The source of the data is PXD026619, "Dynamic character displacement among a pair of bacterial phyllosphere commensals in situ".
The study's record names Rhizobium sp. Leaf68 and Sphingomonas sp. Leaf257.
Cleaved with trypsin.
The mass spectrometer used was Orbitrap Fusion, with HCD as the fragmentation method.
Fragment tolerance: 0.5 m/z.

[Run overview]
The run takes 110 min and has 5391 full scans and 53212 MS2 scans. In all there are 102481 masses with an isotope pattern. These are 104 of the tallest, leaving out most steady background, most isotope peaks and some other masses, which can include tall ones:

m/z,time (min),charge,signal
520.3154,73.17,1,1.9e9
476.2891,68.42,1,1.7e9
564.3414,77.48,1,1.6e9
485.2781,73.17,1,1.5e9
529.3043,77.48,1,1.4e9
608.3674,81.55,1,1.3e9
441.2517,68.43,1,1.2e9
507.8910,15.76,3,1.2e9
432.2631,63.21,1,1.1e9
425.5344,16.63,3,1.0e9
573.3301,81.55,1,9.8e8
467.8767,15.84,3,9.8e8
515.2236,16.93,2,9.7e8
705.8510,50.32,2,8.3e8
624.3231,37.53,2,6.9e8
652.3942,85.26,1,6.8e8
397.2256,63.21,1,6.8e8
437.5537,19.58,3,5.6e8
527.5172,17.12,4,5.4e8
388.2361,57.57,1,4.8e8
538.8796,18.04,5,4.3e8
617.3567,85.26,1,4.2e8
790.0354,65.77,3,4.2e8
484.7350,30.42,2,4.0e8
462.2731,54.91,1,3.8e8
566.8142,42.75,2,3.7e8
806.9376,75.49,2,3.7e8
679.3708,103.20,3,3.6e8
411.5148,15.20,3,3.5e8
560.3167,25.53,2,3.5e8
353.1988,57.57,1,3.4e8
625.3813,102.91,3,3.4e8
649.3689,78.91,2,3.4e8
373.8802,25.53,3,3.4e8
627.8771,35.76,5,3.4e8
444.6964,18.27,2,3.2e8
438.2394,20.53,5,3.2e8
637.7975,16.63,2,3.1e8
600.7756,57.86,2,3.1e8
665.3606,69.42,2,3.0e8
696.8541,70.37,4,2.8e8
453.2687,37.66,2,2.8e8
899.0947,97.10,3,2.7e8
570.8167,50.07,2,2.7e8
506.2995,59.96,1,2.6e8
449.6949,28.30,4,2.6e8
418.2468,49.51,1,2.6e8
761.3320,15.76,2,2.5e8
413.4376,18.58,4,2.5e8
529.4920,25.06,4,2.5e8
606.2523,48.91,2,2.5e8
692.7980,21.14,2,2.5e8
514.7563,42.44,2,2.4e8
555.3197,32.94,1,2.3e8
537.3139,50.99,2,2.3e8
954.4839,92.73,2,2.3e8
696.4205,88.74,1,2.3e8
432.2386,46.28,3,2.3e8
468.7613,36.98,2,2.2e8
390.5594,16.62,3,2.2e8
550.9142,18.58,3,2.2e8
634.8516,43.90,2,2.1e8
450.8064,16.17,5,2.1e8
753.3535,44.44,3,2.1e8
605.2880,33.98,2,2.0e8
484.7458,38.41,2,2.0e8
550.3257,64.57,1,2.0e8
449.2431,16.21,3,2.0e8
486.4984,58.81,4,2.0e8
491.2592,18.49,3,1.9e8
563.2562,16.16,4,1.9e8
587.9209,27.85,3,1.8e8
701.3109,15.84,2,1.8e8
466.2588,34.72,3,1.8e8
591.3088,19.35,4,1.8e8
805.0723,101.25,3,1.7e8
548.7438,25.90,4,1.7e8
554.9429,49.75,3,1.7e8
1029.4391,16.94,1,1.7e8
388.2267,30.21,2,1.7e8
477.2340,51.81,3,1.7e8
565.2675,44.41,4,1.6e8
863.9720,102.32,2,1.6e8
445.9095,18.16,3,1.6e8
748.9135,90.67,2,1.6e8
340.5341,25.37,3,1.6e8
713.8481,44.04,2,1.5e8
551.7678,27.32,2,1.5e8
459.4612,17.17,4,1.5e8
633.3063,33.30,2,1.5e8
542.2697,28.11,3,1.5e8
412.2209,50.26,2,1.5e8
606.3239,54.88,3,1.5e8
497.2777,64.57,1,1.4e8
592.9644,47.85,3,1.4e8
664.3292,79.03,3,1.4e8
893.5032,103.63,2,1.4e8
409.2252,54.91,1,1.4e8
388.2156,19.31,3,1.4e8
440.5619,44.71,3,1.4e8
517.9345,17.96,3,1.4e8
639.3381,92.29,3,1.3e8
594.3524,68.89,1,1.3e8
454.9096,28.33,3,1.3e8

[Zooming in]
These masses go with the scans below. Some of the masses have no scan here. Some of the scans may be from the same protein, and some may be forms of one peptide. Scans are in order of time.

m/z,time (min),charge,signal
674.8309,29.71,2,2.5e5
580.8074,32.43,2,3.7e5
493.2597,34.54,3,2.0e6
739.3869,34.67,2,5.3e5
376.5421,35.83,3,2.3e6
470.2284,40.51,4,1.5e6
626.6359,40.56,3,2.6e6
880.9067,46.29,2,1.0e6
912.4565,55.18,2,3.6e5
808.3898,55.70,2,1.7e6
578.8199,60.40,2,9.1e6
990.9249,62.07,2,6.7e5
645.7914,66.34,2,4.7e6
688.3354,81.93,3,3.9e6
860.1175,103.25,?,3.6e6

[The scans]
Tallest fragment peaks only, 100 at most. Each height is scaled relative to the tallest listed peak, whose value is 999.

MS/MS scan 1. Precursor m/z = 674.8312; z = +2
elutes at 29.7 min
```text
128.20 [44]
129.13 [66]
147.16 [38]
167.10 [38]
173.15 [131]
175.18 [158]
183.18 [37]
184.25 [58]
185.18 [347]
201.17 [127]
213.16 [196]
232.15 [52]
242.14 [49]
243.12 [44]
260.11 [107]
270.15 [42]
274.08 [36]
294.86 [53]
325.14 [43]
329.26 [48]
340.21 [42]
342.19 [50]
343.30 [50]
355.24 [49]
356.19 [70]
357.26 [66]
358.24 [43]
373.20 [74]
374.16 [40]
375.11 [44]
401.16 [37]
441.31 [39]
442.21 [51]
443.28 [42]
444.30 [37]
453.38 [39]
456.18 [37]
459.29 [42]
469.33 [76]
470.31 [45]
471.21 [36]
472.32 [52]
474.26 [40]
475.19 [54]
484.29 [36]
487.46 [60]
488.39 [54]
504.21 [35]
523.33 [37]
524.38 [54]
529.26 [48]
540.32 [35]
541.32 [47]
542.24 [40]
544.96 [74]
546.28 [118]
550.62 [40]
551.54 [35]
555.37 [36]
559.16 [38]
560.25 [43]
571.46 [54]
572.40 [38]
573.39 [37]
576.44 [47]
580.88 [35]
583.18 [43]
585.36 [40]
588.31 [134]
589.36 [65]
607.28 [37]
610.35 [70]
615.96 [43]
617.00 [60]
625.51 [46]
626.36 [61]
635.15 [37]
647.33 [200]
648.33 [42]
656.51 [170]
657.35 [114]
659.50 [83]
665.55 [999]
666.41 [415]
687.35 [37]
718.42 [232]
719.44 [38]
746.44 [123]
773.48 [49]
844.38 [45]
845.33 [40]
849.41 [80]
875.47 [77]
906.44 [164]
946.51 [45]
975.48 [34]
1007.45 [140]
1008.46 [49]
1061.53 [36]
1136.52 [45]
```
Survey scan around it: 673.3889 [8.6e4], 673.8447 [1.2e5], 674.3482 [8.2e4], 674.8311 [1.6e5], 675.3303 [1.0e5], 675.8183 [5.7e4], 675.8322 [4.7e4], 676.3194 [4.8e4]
Peptide candidates:
#1 VIETGMATANADR: 99%
From: Protein RecA (recA, A0A147IR65, Sphingomonas sanguinis)
Fragment ions: y1 +R at 175.18; y4 +NAD at 475.19; y5 +A at 546.28; y6 +T at 647.33; y7 +A at 718.42; y8 +M at 849.41; y9 +G at 906.44; y10 +T at 1007.45; y11 +E at 1136.52; b2 +VI at 213.16; b3 +E at 342.19; b4 +T at 443.28; y5-NH3 at 529.26; a2 at 185.18; a5 at 472.32; precursor-H2O++ at 665.55; y6 isotope at 648.33; y7 isotope at 719.44; y10 isotope at 1008.46

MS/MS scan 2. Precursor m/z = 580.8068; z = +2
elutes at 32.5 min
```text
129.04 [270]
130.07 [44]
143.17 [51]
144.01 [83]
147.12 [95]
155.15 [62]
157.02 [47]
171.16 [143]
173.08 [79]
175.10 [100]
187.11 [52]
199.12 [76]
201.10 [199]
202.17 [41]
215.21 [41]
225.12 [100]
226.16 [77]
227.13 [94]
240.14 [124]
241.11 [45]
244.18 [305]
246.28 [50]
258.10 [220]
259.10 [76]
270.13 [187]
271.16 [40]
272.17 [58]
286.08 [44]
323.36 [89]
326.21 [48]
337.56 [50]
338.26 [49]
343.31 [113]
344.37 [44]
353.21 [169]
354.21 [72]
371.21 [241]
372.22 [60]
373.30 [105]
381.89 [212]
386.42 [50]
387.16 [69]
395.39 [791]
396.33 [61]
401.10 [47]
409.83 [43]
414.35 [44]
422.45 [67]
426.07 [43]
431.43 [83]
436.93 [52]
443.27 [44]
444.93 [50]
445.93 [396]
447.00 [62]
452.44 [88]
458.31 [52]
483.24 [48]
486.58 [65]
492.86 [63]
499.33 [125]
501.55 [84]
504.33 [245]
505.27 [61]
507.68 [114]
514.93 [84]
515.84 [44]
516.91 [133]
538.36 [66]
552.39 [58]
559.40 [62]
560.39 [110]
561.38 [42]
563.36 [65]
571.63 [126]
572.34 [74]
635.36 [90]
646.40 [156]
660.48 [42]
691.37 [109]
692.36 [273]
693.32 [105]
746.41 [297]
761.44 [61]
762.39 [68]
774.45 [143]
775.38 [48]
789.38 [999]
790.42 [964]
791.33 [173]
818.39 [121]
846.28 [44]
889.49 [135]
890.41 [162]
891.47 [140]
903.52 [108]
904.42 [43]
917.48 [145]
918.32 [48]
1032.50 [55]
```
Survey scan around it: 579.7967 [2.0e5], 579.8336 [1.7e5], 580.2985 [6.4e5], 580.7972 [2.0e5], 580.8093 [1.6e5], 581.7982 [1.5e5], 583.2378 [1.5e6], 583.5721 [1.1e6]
Peptide candidates:
#1 GAEEQFRVPK: 99%
From: Uncharacterized protein (N4G62_02610, A0ABU5LLW7, Sphingomonas sanguinis)
Fragment ions: y1 +K at 147.12; y2 +P at 244.18; y3 +V at 343.31; y4 +R at 499.33; y5 +F at 646.40; y6 +Q at 774.45; y7 +E at 903.52; y7++ at 452.44; y8 +E at 1032.50; y8++ at 516.91; b2 +GA at 129.04; b3 +E at 258.10; b4 +E at 387.16; b7 +QFR at 818.39; b8 +V at 917.48; y2-NH3 at 227.13; y3-NH3 at 326.21; b3-H2O at 240.14; a8 at 889.49; y6 isotope at 775.38; y7 isotope at 904.42; b8 isotope at 918.32

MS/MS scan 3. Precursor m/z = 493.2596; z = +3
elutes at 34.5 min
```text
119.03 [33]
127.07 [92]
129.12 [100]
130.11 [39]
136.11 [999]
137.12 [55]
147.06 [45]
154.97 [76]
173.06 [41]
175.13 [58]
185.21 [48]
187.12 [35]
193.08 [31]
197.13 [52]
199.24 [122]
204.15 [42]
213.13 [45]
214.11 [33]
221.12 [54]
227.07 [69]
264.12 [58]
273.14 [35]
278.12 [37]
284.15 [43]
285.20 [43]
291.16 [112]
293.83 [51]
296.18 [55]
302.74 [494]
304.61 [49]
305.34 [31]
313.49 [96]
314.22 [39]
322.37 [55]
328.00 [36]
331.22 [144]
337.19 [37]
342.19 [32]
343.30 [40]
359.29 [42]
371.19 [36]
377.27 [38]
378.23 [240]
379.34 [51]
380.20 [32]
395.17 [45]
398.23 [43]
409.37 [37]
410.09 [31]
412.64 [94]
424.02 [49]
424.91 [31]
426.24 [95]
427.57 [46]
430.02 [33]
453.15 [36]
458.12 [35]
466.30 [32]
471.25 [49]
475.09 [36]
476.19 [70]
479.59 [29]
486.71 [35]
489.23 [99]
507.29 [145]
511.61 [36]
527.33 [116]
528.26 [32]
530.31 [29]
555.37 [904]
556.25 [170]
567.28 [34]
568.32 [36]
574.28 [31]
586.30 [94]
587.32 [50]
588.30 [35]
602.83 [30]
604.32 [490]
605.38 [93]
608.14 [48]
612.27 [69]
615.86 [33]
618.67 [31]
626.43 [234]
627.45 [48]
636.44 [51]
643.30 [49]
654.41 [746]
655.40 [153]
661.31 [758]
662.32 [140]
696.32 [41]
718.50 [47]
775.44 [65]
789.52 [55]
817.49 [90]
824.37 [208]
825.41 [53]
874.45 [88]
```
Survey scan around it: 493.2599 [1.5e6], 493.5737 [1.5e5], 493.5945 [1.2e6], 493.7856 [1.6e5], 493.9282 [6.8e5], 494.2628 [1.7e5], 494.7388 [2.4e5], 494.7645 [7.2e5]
Peptide candidates:
#1 GRVIEVYGPESSGK: 99%
From: Protein RecA (recA, A0A147IR65, Sphingomonas sanguinis)
Fragment ions: y1 +K at 147.06; y2 +G at 204.15; y3 +S at 291.16; y4 +S at 378.23; y5 +E at 507.29; y6 +P at 604.32; y6++ at 302.74; y7 +G at 661.31; y7++ at 331.22; y8 +Y at 824.37; y8++ at 412.64; b4 at 426.24; b5 +E at 555.37; b6 +V at 654.41; b7 +Y at 817.49; b8 +G at 874.45; y1-H2O at 129.12; y3-H2O at 273.14; y5-H2O at 489.23; y6-H2O at 586.30; b2-NH3 at 197.13; b6-H2O at 636.44; a3 at 285.20; a6 at 626.43; imm. Y at 136.11; y4 isotope at 379.34; b5 isotope at 556.25; y6 isotope at 605.38; b6 isotope at 655.40; y7 isotope at 662.32; y8 isotope at 825.41

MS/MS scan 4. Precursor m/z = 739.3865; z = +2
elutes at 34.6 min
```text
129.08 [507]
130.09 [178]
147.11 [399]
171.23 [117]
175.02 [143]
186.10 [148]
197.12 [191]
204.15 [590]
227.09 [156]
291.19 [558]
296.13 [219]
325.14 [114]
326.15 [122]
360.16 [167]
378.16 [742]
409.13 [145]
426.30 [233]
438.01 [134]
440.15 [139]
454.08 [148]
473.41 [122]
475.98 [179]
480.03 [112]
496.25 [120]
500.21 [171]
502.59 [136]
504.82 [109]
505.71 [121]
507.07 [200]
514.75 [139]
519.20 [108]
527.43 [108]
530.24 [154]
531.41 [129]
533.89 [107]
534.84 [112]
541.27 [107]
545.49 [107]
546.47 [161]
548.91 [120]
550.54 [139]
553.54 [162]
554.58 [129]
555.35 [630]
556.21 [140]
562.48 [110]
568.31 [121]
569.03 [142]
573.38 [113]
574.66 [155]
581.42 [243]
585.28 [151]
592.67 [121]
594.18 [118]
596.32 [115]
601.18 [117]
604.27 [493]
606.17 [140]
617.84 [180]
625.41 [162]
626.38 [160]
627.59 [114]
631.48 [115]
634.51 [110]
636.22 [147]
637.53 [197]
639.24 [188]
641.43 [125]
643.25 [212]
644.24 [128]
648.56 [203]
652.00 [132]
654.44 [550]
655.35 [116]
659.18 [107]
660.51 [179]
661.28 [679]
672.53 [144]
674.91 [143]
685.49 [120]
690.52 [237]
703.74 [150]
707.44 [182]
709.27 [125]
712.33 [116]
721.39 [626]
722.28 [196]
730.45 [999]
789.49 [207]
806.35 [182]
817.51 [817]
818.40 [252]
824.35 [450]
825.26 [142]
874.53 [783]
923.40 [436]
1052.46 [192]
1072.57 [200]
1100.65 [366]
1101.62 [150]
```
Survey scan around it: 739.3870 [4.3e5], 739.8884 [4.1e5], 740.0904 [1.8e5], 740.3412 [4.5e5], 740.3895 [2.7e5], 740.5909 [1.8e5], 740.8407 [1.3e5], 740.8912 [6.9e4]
Same neutral mass as scan 3, in a different charge state and at about the same time. Recurring here: that scan's b8, y1, y2, y3, y4, y6, y7 and y8.
Peptide candidates:
#1 GRVIEVYGPESSGK: 99%
From: Protein RecA (recA, A0A147IR65, Sphingomonas sanguinis)
Fragment ions: y1 +K at 147.11; y2 +G at 204.15; y3 +S at 291.19; y4 +S at 378.16; y6 +PE at 604.27; y7 +G at 661.28; y8 +Y at 824.35; y9 +V at 923.40; y10 +E at 1052.46; b4 at 426.30; b5 +E at 555.35; b6 +V at 654.44; b7 +Y at 817.51; b8 +G at 874.53; b10 +PE at 1100.65; y1-H2O at 129.08; y4-H2O at 360.16; y8-H2O at 806.35; b2-NH3 at 197.12; b3-NH3 at 296.13; y2-H2O or a2 at 186.10; precursor-H2O++ at 730.45; b5 isotope at 556.21; b6 isotope at 655.35; b7 isotope at 818.40; y8 isotope at 825.26; b10 isotope at 1101.62

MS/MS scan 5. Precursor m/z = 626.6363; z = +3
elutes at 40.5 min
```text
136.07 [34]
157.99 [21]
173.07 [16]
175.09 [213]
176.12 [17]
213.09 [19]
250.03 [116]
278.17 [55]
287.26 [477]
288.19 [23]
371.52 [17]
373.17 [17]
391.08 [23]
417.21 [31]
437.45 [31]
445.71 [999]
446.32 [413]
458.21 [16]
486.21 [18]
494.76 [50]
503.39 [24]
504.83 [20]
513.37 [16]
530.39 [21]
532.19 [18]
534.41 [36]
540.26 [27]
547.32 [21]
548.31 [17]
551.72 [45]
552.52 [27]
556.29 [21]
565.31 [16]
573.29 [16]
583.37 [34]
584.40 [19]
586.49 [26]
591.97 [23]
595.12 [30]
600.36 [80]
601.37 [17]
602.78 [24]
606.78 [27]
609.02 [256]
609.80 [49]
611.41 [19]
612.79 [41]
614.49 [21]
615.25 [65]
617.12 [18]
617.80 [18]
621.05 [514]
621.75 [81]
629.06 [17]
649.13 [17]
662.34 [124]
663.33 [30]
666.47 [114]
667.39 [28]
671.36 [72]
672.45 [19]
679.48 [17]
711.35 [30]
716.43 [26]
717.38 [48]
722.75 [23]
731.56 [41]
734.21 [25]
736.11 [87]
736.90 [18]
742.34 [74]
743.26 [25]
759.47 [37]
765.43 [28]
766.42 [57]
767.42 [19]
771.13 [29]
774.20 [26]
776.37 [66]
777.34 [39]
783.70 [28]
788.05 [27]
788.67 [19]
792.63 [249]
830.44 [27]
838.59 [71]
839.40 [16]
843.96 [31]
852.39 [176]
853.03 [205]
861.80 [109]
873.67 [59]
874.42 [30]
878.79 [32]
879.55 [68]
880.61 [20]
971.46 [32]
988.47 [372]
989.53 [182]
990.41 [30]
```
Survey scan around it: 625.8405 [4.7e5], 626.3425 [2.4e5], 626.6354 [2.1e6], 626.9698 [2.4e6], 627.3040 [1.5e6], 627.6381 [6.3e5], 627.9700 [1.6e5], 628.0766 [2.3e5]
Peptide candidates:
#1 NYLRDNPDMADRLER: 99%
From: Protein RecA (recA, A0A147IR65, Sphingomonas sanguinis)
Fragment ions: y1 +R at 175.09; y3 +LE at 417.21; y4++ +R at 287.26; y6 +AD at 759.47; y7++ +M at 445.71; y8++ +D at 503.39; y10++ +NP at 609.02; y11++ +D at 666.47; b2 +NY at 278.17; b4 +LR at 547.32; b5 +D at 662.34; b6 +N at 776.37; b8 +PD at 988.47; b14++ at 852.39; y4-NH3 at 556.29; y5-NH3 at 671.36; a2 at 250.03; imm. Y at 136.07; b5 isotope at 663.33; y5-NH3 isotope at 672.45; b6 isotope at 777.34; b8 isotope at 989.53

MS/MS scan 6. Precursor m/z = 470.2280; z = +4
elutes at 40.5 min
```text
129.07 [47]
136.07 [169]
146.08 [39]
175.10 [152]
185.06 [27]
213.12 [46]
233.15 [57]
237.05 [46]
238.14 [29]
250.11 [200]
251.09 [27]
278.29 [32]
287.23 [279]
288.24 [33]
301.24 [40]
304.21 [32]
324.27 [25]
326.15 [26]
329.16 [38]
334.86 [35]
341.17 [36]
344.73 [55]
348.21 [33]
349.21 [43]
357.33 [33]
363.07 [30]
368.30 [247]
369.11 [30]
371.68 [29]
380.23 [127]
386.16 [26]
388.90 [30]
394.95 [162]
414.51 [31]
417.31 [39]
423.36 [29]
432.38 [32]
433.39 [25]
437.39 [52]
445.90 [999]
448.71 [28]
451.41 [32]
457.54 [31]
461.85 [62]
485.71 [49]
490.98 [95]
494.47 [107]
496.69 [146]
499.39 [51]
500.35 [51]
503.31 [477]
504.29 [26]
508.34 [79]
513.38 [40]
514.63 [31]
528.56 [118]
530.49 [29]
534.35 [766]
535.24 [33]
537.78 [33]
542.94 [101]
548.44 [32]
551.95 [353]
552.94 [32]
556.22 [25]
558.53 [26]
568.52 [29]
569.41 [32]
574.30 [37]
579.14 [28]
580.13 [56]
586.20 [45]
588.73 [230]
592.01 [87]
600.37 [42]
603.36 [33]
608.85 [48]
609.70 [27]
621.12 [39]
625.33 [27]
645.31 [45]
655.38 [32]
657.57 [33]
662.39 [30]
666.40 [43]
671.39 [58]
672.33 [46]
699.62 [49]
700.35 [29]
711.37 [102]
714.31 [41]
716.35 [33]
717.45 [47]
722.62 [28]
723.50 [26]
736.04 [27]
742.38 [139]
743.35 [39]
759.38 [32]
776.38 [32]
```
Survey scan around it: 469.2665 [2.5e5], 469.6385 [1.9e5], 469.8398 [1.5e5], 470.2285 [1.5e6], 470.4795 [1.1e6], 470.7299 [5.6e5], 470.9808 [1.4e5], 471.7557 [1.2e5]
The same neutral mass as scan 5, at another charge and at about the same time. Shared peaks include that scan's b5, b6, y1, y3, y7++ and y8++.
Peptide candidates:
#1 NYLRDNPDMADRLER: 99%
From: Protein RecA (recA, A0A147IR65, Sphingomonas sanguinis)
Fragment ions: y1 +R at 175.10; y2 +E at 304.21; y3 +L at 417.31; y6++ +ADR at 380.23; y7++ +M at 445.90; y8++ +D at 503.31; y9++ +P at 551.95; y9+++ at 368.30; y12+++ +RDN at 496.69; y13+++ +L at 534.35; y14+++ +Y at 588.73; b5 at 662.39; b6 +N at 776.38; y6-NH3 at 742.38; y9-H2O++ at 542.94; a2 at 250.11; y4++ or y2-NH3 at 287.23; y8-H2O++ or b8++ at 494.47; imm. Y at 136.07; y6-NH3 isotope at 743.35

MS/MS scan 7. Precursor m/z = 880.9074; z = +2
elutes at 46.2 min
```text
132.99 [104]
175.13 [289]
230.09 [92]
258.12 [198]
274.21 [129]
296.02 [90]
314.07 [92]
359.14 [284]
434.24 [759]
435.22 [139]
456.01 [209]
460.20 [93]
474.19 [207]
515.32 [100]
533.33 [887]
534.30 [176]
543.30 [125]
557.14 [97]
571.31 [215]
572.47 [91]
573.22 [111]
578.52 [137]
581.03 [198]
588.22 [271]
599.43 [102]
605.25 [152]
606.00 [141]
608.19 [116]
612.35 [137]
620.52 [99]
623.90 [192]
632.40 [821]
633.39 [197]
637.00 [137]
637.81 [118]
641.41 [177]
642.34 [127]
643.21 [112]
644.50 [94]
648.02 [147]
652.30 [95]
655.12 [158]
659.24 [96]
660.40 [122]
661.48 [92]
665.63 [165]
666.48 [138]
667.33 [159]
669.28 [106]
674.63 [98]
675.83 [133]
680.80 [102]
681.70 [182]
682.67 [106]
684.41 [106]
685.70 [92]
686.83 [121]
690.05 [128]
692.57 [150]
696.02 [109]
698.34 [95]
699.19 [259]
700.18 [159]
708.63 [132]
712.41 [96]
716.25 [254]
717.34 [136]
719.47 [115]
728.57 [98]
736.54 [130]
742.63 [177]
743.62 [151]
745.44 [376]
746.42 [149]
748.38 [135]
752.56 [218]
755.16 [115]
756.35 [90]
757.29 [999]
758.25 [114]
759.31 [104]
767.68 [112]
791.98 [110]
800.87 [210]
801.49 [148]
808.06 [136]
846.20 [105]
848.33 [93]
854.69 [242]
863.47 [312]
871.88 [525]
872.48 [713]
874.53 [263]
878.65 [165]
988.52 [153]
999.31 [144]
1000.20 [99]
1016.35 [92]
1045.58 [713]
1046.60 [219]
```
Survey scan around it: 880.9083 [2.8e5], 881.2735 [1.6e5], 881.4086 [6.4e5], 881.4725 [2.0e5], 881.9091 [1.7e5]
Peptide candidates:
#1 C(+57.02)PTDNQGNEIVVC(+57.02)VR: 99%
From: Uncharacterized protein (N4G62_02610, A0ABU5LLW7, Sphingomonas sanguinis)
Fragment ions: y1 +R at 175.13; y2 +V at 274.21; y3 +C(+57.02) at 434.24; y4 +V at 533.33; y5 +V at 632.40; y6 +I at 745.44; y7 +E at 874.53; y8 +N at 988.52; y9 +G at 1045.58; y11++ +NQ at 644.50; y13++ +TD at 752.56; b2 +C(+57.02)P at 258.12; b3 +T at 359.14; b4 +D at 474.19; b5 +N at 588.22; b6 +Q at 716.25; b9 +GNE at 1016.35; y4-H2O at 515.32; b6-H2O at 698.34; b6-NH3 at 699.19; a1 at 132.99; a2 at 230.09; precursor-H2O++ at 871.88; y3 isotope at 435.22; y4 isotope at 534.30; y5 isotope at 633.39; b6 isotope at 717.34; y6 isotope at 746.42; y9 isotope at 1046.60

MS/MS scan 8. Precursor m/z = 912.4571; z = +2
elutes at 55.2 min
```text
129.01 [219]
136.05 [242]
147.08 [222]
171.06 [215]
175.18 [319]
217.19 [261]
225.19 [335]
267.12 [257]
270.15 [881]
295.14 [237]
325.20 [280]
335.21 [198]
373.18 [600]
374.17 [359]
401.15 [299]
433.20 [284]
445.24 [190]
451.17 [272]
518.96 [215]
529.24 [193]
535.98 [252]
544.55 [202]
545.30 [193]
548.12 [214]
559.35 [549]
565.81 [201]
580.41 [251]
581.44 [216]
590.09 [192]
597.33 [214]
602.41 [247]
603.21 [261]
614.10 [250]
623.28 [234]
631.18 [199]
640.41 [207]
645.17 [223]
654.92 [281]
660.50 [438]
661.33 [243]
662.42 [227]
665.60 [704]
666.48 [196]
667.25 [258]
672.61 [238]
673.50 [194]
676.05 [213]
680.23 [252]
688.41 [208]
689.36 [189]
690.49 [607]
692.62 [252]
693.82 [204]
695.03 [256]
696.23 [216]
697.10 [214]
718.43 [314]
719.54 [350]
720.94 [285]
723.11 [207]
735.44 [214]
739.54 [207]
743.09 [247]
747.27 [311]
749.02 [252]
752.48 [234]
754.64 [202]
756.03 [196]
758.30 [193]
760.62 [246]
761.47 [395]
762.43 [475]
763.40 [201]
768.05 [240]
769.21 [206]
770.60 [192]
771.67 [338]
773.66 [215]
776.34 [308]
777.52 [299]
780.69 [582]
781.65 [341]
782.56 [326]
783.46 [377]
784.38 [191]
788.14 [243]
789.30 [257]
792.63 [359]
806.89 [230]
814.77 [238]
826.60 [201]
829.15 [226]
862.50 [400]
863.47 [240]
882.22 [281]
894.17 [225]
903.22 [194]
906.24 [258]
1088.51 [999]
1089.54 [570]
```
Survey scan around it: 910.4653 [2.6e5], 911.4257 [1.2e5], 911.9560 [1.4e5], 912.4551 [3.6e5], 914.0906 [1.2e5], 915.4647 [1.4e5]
Peptide candidates:
#1 IGVMYGNPETTTGGNALK with an M+1 precursor: 99%
From: Protein RecA (recA, A0A147IR65, Sphingomonas sanguinis)
Fragment ions: y1 +K at 147.08; y4 +NAL at 445.24; y6 +GG at 559.35; y7 +T at 660.50; y8 +T at 761.47; y9 +T at 862.50; y11 +PE at 1088.51; b2 +IG at 171.06; b3 +V at 270.15; b4 +M at 401.15; b7 +YGN at 735.44; b7-NH3 at 718.43; precursor-H2O++ at 903.22; imm. Y at 136.05; y7 isotope at 661.33; y9 isotope at 863.47; y11 isotope at 1089.54

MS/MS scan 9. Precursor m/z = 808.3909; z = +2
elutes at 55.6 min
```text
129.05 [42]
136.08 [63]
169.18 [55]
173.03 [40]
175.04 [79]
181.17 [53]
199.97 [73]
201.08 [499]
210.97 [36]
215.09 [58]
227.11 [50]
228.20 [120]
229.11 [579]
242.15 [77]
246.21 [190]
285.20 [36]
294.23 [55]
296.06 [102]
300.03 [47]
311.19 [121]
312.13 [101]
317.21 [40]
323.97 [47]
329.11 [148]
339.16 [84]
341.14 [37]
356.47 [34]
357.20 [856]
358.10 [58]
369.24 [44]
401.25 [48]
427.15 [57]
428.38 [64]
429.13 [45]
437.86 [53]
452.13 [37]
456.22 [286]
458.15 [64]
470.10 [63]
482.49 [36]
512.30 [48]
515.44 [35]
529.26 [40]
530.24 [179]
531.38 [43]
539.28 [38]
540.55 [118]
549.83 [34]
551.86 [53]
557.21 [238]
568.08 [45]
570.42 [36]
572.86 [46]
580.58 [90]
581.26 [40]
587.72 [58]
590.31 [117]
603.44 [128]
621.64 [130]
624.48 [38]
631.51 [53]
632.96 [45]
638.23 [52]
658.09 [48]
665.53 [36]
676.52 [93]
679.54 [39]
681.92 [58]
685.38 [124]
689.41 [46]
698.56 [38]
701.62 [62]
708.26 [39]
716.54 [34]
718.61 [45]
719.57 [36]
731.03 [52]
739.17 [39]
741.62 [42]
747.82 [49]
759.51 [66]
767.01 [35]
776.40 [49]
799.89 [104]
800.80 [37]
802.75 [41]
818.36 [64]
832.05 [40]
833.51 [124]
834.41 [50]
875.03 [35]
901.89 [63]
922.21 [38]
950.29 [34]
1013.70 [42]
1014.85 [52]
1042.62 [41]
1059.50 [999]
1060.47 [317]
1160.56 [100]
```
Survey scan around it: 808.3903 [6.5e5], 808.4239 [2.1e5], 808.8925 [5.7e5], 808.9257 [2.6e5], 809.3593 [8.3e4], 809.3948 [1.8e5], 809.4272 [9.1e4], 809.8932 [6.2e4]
Peptide candidates:
#1 DLQVTPENESWAAR: 99%
From: Uncharacterized protein (N4G62_02610, A0ABU5LLW7, Sphingomonas sanguinis)
Fragment ions: y1 +R at 175.04; y2 +A at 246.21; y3 +A at 317.21; y5 +SW at 590.31; y7 +NE at 833.51; y9 +PE at 1059.50; y9++ at 530.24; y10 +T at 1160.56; b2 +DL at 229.11; b3 +Q at 357.20; b4 +V at 456.22; b5 +T at 557.21; y2-H2O at 228.20; y12-H2O++ at 685.38; b3-H2O at 339.16; b5-H2O at 539.28; a2 at 201.08; a3 at 329.11; a5 at 529.26; b3 isotope at 358.10; y7 isotope at 834.41; y9 isotope at 1060.47

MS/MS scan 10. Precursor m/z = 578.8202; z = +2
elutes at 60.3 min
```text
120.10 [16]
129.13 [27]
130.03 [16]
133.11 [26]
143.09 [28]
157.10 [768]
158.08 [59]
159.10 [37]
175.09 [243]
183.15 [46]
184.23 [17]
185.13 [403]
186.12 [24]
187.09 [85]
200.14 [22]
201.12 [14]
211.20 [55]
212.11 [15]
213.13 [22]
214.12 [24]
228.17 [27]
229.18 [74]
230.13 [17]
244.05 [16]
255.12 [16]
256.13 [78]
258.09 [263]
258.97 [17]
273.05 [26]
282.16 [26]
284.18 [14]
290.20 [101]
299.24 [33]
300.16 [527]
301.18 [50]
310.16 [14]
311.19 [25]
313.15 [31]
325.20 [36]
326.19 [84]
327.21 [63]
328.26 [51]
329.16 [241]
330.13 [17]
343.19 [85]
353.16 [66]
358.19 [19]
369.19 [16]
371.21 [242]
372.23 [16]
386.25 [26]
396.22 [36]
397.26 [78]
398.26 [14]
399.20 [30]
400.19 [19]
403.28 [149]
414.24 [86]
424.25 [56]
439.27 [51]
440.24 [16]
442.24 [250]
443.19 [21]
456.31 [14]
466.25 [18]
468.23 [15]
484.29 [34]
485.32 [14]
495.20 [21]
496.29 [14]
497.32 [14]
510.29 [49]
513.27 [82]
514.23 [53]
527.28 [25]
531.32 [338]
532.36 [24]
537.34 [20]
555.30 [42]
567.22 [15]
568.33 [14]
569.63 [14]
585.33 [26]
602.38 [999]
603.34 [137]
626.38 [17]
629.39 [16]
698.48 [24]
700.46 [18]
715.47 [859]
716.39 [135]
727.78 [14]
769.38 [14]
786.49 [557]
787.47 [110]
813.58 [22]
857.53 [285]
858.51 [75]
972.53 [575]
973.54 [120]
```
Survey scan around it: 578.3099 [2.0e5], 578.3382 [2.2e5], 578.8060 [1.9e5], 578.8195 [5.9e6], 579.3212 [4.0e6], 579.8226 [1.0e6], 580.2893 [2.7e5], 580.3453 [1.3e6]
Peptide candidates:
#1 ALDAALAQIDR: 99%
From: Protein RecA (recA, A0A147IR65, Sphingomonas sanguinis)
Fragment ions: y1 +R at 175.09; y2 +D at 290.20; y3 +I at 403.28; y4 +Q at 531.32; y5 +A at 602.38; y6 +L at 715.47; y7 +A at 786.49; y8 +A at 857.53; y9 +D at 972.53; b2 +AL at 185.13; b3 +D at 300.16; b4 +A at 371.21; b5 +A at 442.24; b6 +L at 555.30; y2-NH3 at 273.05; y3-NH3 at 386.25; y4-H2O at 513.27; y5-NH3 at 585.33; y6-NH3 at 698.48; b3-H2O at 282.16; b4-H2O at 353.16; b5-H2O at 424.25; b6-H2O at 537.34; a4 at 343.19; a5 at 414.24; a2 or y1-H2O at 157.10; b4 isotope at 372.23; b5 isotope at 443.19; y4 isotope at 532.36; y5 isotope at 603.34; y6 isotope at 716.39; y7 isotope at 787.47; y8 isotope at 858.51; y9 isotope at 973.54

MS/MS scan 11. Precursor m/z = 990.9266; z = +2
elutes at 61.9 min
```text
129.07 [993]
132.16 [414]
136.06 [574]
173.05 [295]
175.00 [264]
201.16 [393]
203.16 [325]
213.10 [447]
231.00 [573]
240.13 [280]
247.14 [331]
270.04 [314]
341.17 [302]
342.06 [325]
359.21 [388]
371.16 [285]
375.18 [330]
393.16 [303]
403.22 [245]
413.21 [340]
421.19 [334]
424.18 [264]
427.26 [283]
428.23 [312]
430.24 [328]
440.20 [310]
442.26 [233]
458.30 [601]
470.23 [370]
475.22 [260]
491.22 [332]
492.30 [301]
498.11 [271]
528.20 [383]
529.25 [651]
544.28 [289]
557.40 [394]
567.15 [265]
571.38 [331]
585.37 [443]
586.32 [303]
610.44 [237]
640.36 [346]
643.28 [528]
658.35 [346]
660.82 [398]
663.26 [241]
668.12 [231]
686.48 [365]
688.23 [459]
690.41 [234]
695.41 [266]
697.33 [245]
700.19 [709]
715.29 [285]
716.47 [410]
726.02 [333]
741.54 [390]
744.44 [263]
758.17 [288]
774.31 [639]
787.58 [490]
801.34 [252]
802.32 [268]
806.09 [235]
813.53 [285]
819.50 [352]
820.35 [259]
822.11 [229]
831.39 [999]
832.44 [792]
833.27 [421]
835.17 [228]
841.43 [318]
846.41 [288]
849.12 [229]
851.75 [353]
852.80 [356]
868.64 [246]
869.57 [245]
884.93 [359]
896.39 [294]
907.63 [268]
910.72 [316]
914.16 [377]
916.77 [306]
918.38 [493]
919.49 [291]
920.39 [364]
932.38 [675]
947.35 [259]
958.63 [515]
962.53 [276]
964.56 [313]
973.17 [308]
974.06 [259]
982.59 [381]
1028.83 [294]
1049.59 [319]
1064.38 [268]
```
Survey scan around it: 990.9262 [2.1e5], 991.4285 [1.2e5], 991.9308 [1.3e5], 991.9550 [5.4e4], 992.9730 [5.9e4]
Peptide candidates:
#1 TEKVAEEMMTGPDAEDDI: 99%
From: Protein RecA (recA, A0A147IR65, Sphingomonas sanguinis)
Fragment ions: y1 +I at 132.16; y2 +D at 247.14; y4 +ED at 491.22; y7 +PDA at 774.31; y8 +G at 831.39; y9 +T at 932.38; b3 +TEK at 359.21; b4 +V at 458.30; b5 +A at 529.25; b6 +E at 658.35; b8 +EM at 918.38; y5-H2O at 544.28; b2-H2O at 213.10; b3-H2O at 341.17; b6-H2O at 640.36; a2 at 203.16; b8 isotope at 919.49

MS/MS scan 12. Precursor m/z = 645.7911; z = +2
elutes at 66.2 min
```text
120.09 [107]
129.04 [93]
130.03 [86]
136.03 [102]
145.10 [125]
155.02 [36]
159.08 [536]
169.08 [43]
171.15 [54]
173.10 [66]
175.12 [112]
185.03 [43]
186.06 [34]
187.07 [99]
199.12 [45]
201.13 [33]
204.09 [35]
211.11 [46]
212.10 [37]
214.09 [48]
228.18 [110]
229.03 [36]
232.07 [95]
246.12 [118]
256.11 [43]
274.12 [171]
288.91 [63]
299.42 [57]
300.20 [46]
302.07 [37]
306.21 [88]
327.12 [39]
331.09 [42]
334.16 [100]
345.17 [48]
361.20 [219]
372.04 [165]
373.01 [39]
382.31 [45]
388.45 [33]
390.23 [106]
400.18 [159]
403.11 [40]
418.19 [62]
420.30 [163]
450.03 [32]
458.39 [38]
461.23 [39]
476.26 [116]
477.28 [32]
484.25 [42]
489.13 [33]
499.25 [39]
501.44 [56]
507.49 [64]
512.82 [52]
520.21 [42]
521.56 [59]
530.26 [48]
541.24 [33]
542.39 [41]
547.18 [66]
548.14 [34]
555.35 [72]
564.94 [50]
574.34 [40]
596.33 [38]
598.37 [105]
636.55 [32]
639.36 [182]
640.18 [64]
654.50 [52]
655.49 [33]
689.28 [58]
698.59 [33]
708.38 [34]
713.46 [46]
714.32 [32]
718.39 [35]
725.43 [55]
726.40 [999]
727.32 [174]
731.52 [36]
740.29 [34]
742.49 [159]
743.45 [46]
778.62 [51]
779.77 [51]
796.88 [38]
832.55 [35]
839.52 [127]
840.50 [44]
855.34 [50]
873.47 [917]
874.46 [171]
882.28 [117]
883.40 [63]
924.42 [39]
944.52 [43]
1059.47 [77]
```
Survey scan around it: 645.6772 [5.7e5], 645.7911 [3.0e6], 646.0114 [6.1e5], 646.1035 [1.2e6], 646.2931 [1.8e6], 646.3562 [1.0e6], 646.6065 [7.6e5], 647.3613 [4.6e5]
Peptide candidates:
#1 SGSWFSYDSVR: 99%
From: Protein RecA (recA, A0A147IR65, Sphingomonas sanguinis)
Fragment ions: y1 +R at 175.12; y2 +V at 274.12; y3 +S at 361.20; y4 +D at 476.26; y5 +Y at 639.36; y6 +S at 726.40; y7 +F at 873.47; y8 +W at 1059.47; b2 +SG at 145.10; b3 +S at 232.07; b4 +W at 418.19; y6-H2O at 708.38; b3-H2O at 214.09; b4-H2O at 400.18; b5-H2O at 547.18; a3 at 204.09; a4 at 390.23; imm. F at 120.09; imm. Y at 136.03; imm. W at 159.08; y4 isotope at 477.28; y5 isotope at 640.18; y6 isotope at 727.32; y7 isotope at 874.46

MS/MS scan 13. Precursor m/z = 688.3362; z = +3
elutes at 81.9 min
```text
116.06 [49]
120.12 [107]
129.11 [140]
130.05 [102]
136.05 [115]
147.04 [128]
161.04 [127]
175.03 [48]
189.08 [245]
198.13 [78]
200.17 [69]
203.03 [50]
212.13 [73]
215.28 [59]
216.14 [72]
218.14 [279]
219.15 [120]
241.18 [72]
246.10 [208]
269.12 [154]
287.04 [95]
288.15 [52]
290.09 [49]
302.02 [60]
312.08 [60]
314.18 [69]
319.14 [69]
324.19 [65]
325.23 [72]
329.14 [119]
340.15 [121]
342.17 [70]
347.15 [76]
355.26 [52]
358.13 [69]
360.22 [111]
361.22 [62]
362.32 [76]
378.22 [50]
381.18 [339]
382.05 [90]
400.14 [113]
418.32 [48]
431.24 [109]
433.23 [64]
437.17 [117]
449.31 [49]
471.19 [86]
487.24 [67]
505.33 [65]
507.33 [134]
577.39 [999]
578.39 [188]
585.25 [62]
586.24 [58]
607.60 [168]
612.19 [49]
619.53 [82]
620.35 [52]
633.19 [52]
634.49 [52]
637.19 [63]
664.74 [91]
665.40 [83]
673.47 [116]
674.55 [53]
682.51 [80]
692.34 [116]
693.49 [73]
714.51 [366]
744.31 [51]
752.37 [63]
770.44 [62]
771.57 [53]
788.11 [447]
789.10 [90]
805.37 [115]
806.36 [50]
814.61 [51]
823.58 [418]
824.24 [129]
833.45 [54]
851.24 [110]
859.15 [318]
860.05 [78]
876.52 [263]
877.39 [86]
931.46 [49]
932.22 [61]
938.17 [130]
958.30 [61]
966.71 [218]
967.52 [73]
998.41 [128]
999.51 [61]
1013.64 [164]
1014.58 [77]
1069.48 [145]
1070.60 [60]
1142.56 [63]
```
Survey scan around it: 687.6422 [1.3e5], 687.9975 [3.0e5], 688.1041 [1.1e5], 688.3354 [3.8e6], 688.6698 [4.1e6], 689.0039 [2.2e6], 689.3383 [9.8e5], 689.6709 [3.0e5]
Peptide candidates:
#1 MGGTAAFVDAEHALDPVYAK: 99%
From: Protein RecA (recA, A0A147IR65, Sphingomonas sanguinis)
Fragment ions: y1 +K at 147.04; y2 +A at 218.14; y3 +Y at 381.18; y5 +PV at 577.39; y6 +D at 692.34; y7 +L at 805.37; y8 +A at 876.52; y9 +H at 1013.64; y9++ at 507.33; y10 +E at 1142.56; y11++ +A at 607.60; y12++ +D at 664.74; y13++ +V at 714.51; y14++ +F at 788.11; y15++ +A at 823.58; y16++ +A at 859.15; y18++ +GT at 938.17; y19++ +G at 966.71; b2 +MG at 189.08; b3 +G at 246.10; b4 +T at 347.15; b5 +A at 418.32; y1-H2O at 129.11; y2-H2O at 200.17; b4-H2O at 329.14; b5-H2O at 400.14; b6-H2O at 471.19; a2 at 161.04; precursor-H2O+++ at 682.51; imm. F at 120.12; imm. Y at 136.05; y3 isotope at 382.05; y5 isotope at 578.39; y7 isotope at 806.36; y8 isotope at 877.39; y9 isotope at 1014.58

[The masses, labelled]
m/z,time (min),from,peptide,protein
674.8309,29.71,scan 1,VIETGMATANADR,recA
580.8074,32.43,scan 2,GAEEQFRVPK,Uncharacterized protein (A0ABU5LLW7)
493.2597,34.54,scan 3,GRVIEVYGPESSGK,recA
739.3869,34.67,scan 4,GRVIEVYGPESSGK,recA
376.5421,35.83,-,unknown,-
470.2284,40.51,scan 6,NYLRDNPDMADRLER,recA
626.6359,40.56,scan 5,NYLRDNPDMADRLER,recA
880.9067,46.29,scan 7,C(+57.02)PTDNQGNEIVVC(+57.02)VR,Uncharacterized protein (A0ABU5LLW7)
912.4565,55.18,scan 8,IGVMYGNPETTTGGNALK with an M+1 precursor,recA
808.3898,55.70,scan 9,DLQVTPENESWAAR,Uncharacterized protein (A0ABU5LLW7)
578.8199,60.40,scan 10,ALDAALAQIDR,recA
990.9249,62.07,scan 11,TEKVAEEMMTGPDAEDDI,recA
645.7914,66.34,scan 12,SGSWFSYDSVR,recA
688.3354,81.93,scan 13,MGGTAAFVDAEHALDPVYAK,recA
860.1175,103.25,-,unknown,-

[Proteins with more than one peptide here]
- Scans 1, 3, 4, 5, 6, 8, 10, 11, 12 and 13: 8 peptides of Protein RecA (recA, A0A147IR65, Sphingomonas sanguinis). These scans cover residues 7-19, 22-32, 72-85, 99-118, 212-229, 300-310, 320-334 and 340-357 of its 357 residues.
- Scans 2, 7 and 9: 3 peptides of Uncharacterized protein (N4G62_02610, A0ABU5LLW7, Sphingomonas sanguinis). These scans cover residues 50-64, 66-75 and 79-92 of its 144 residues.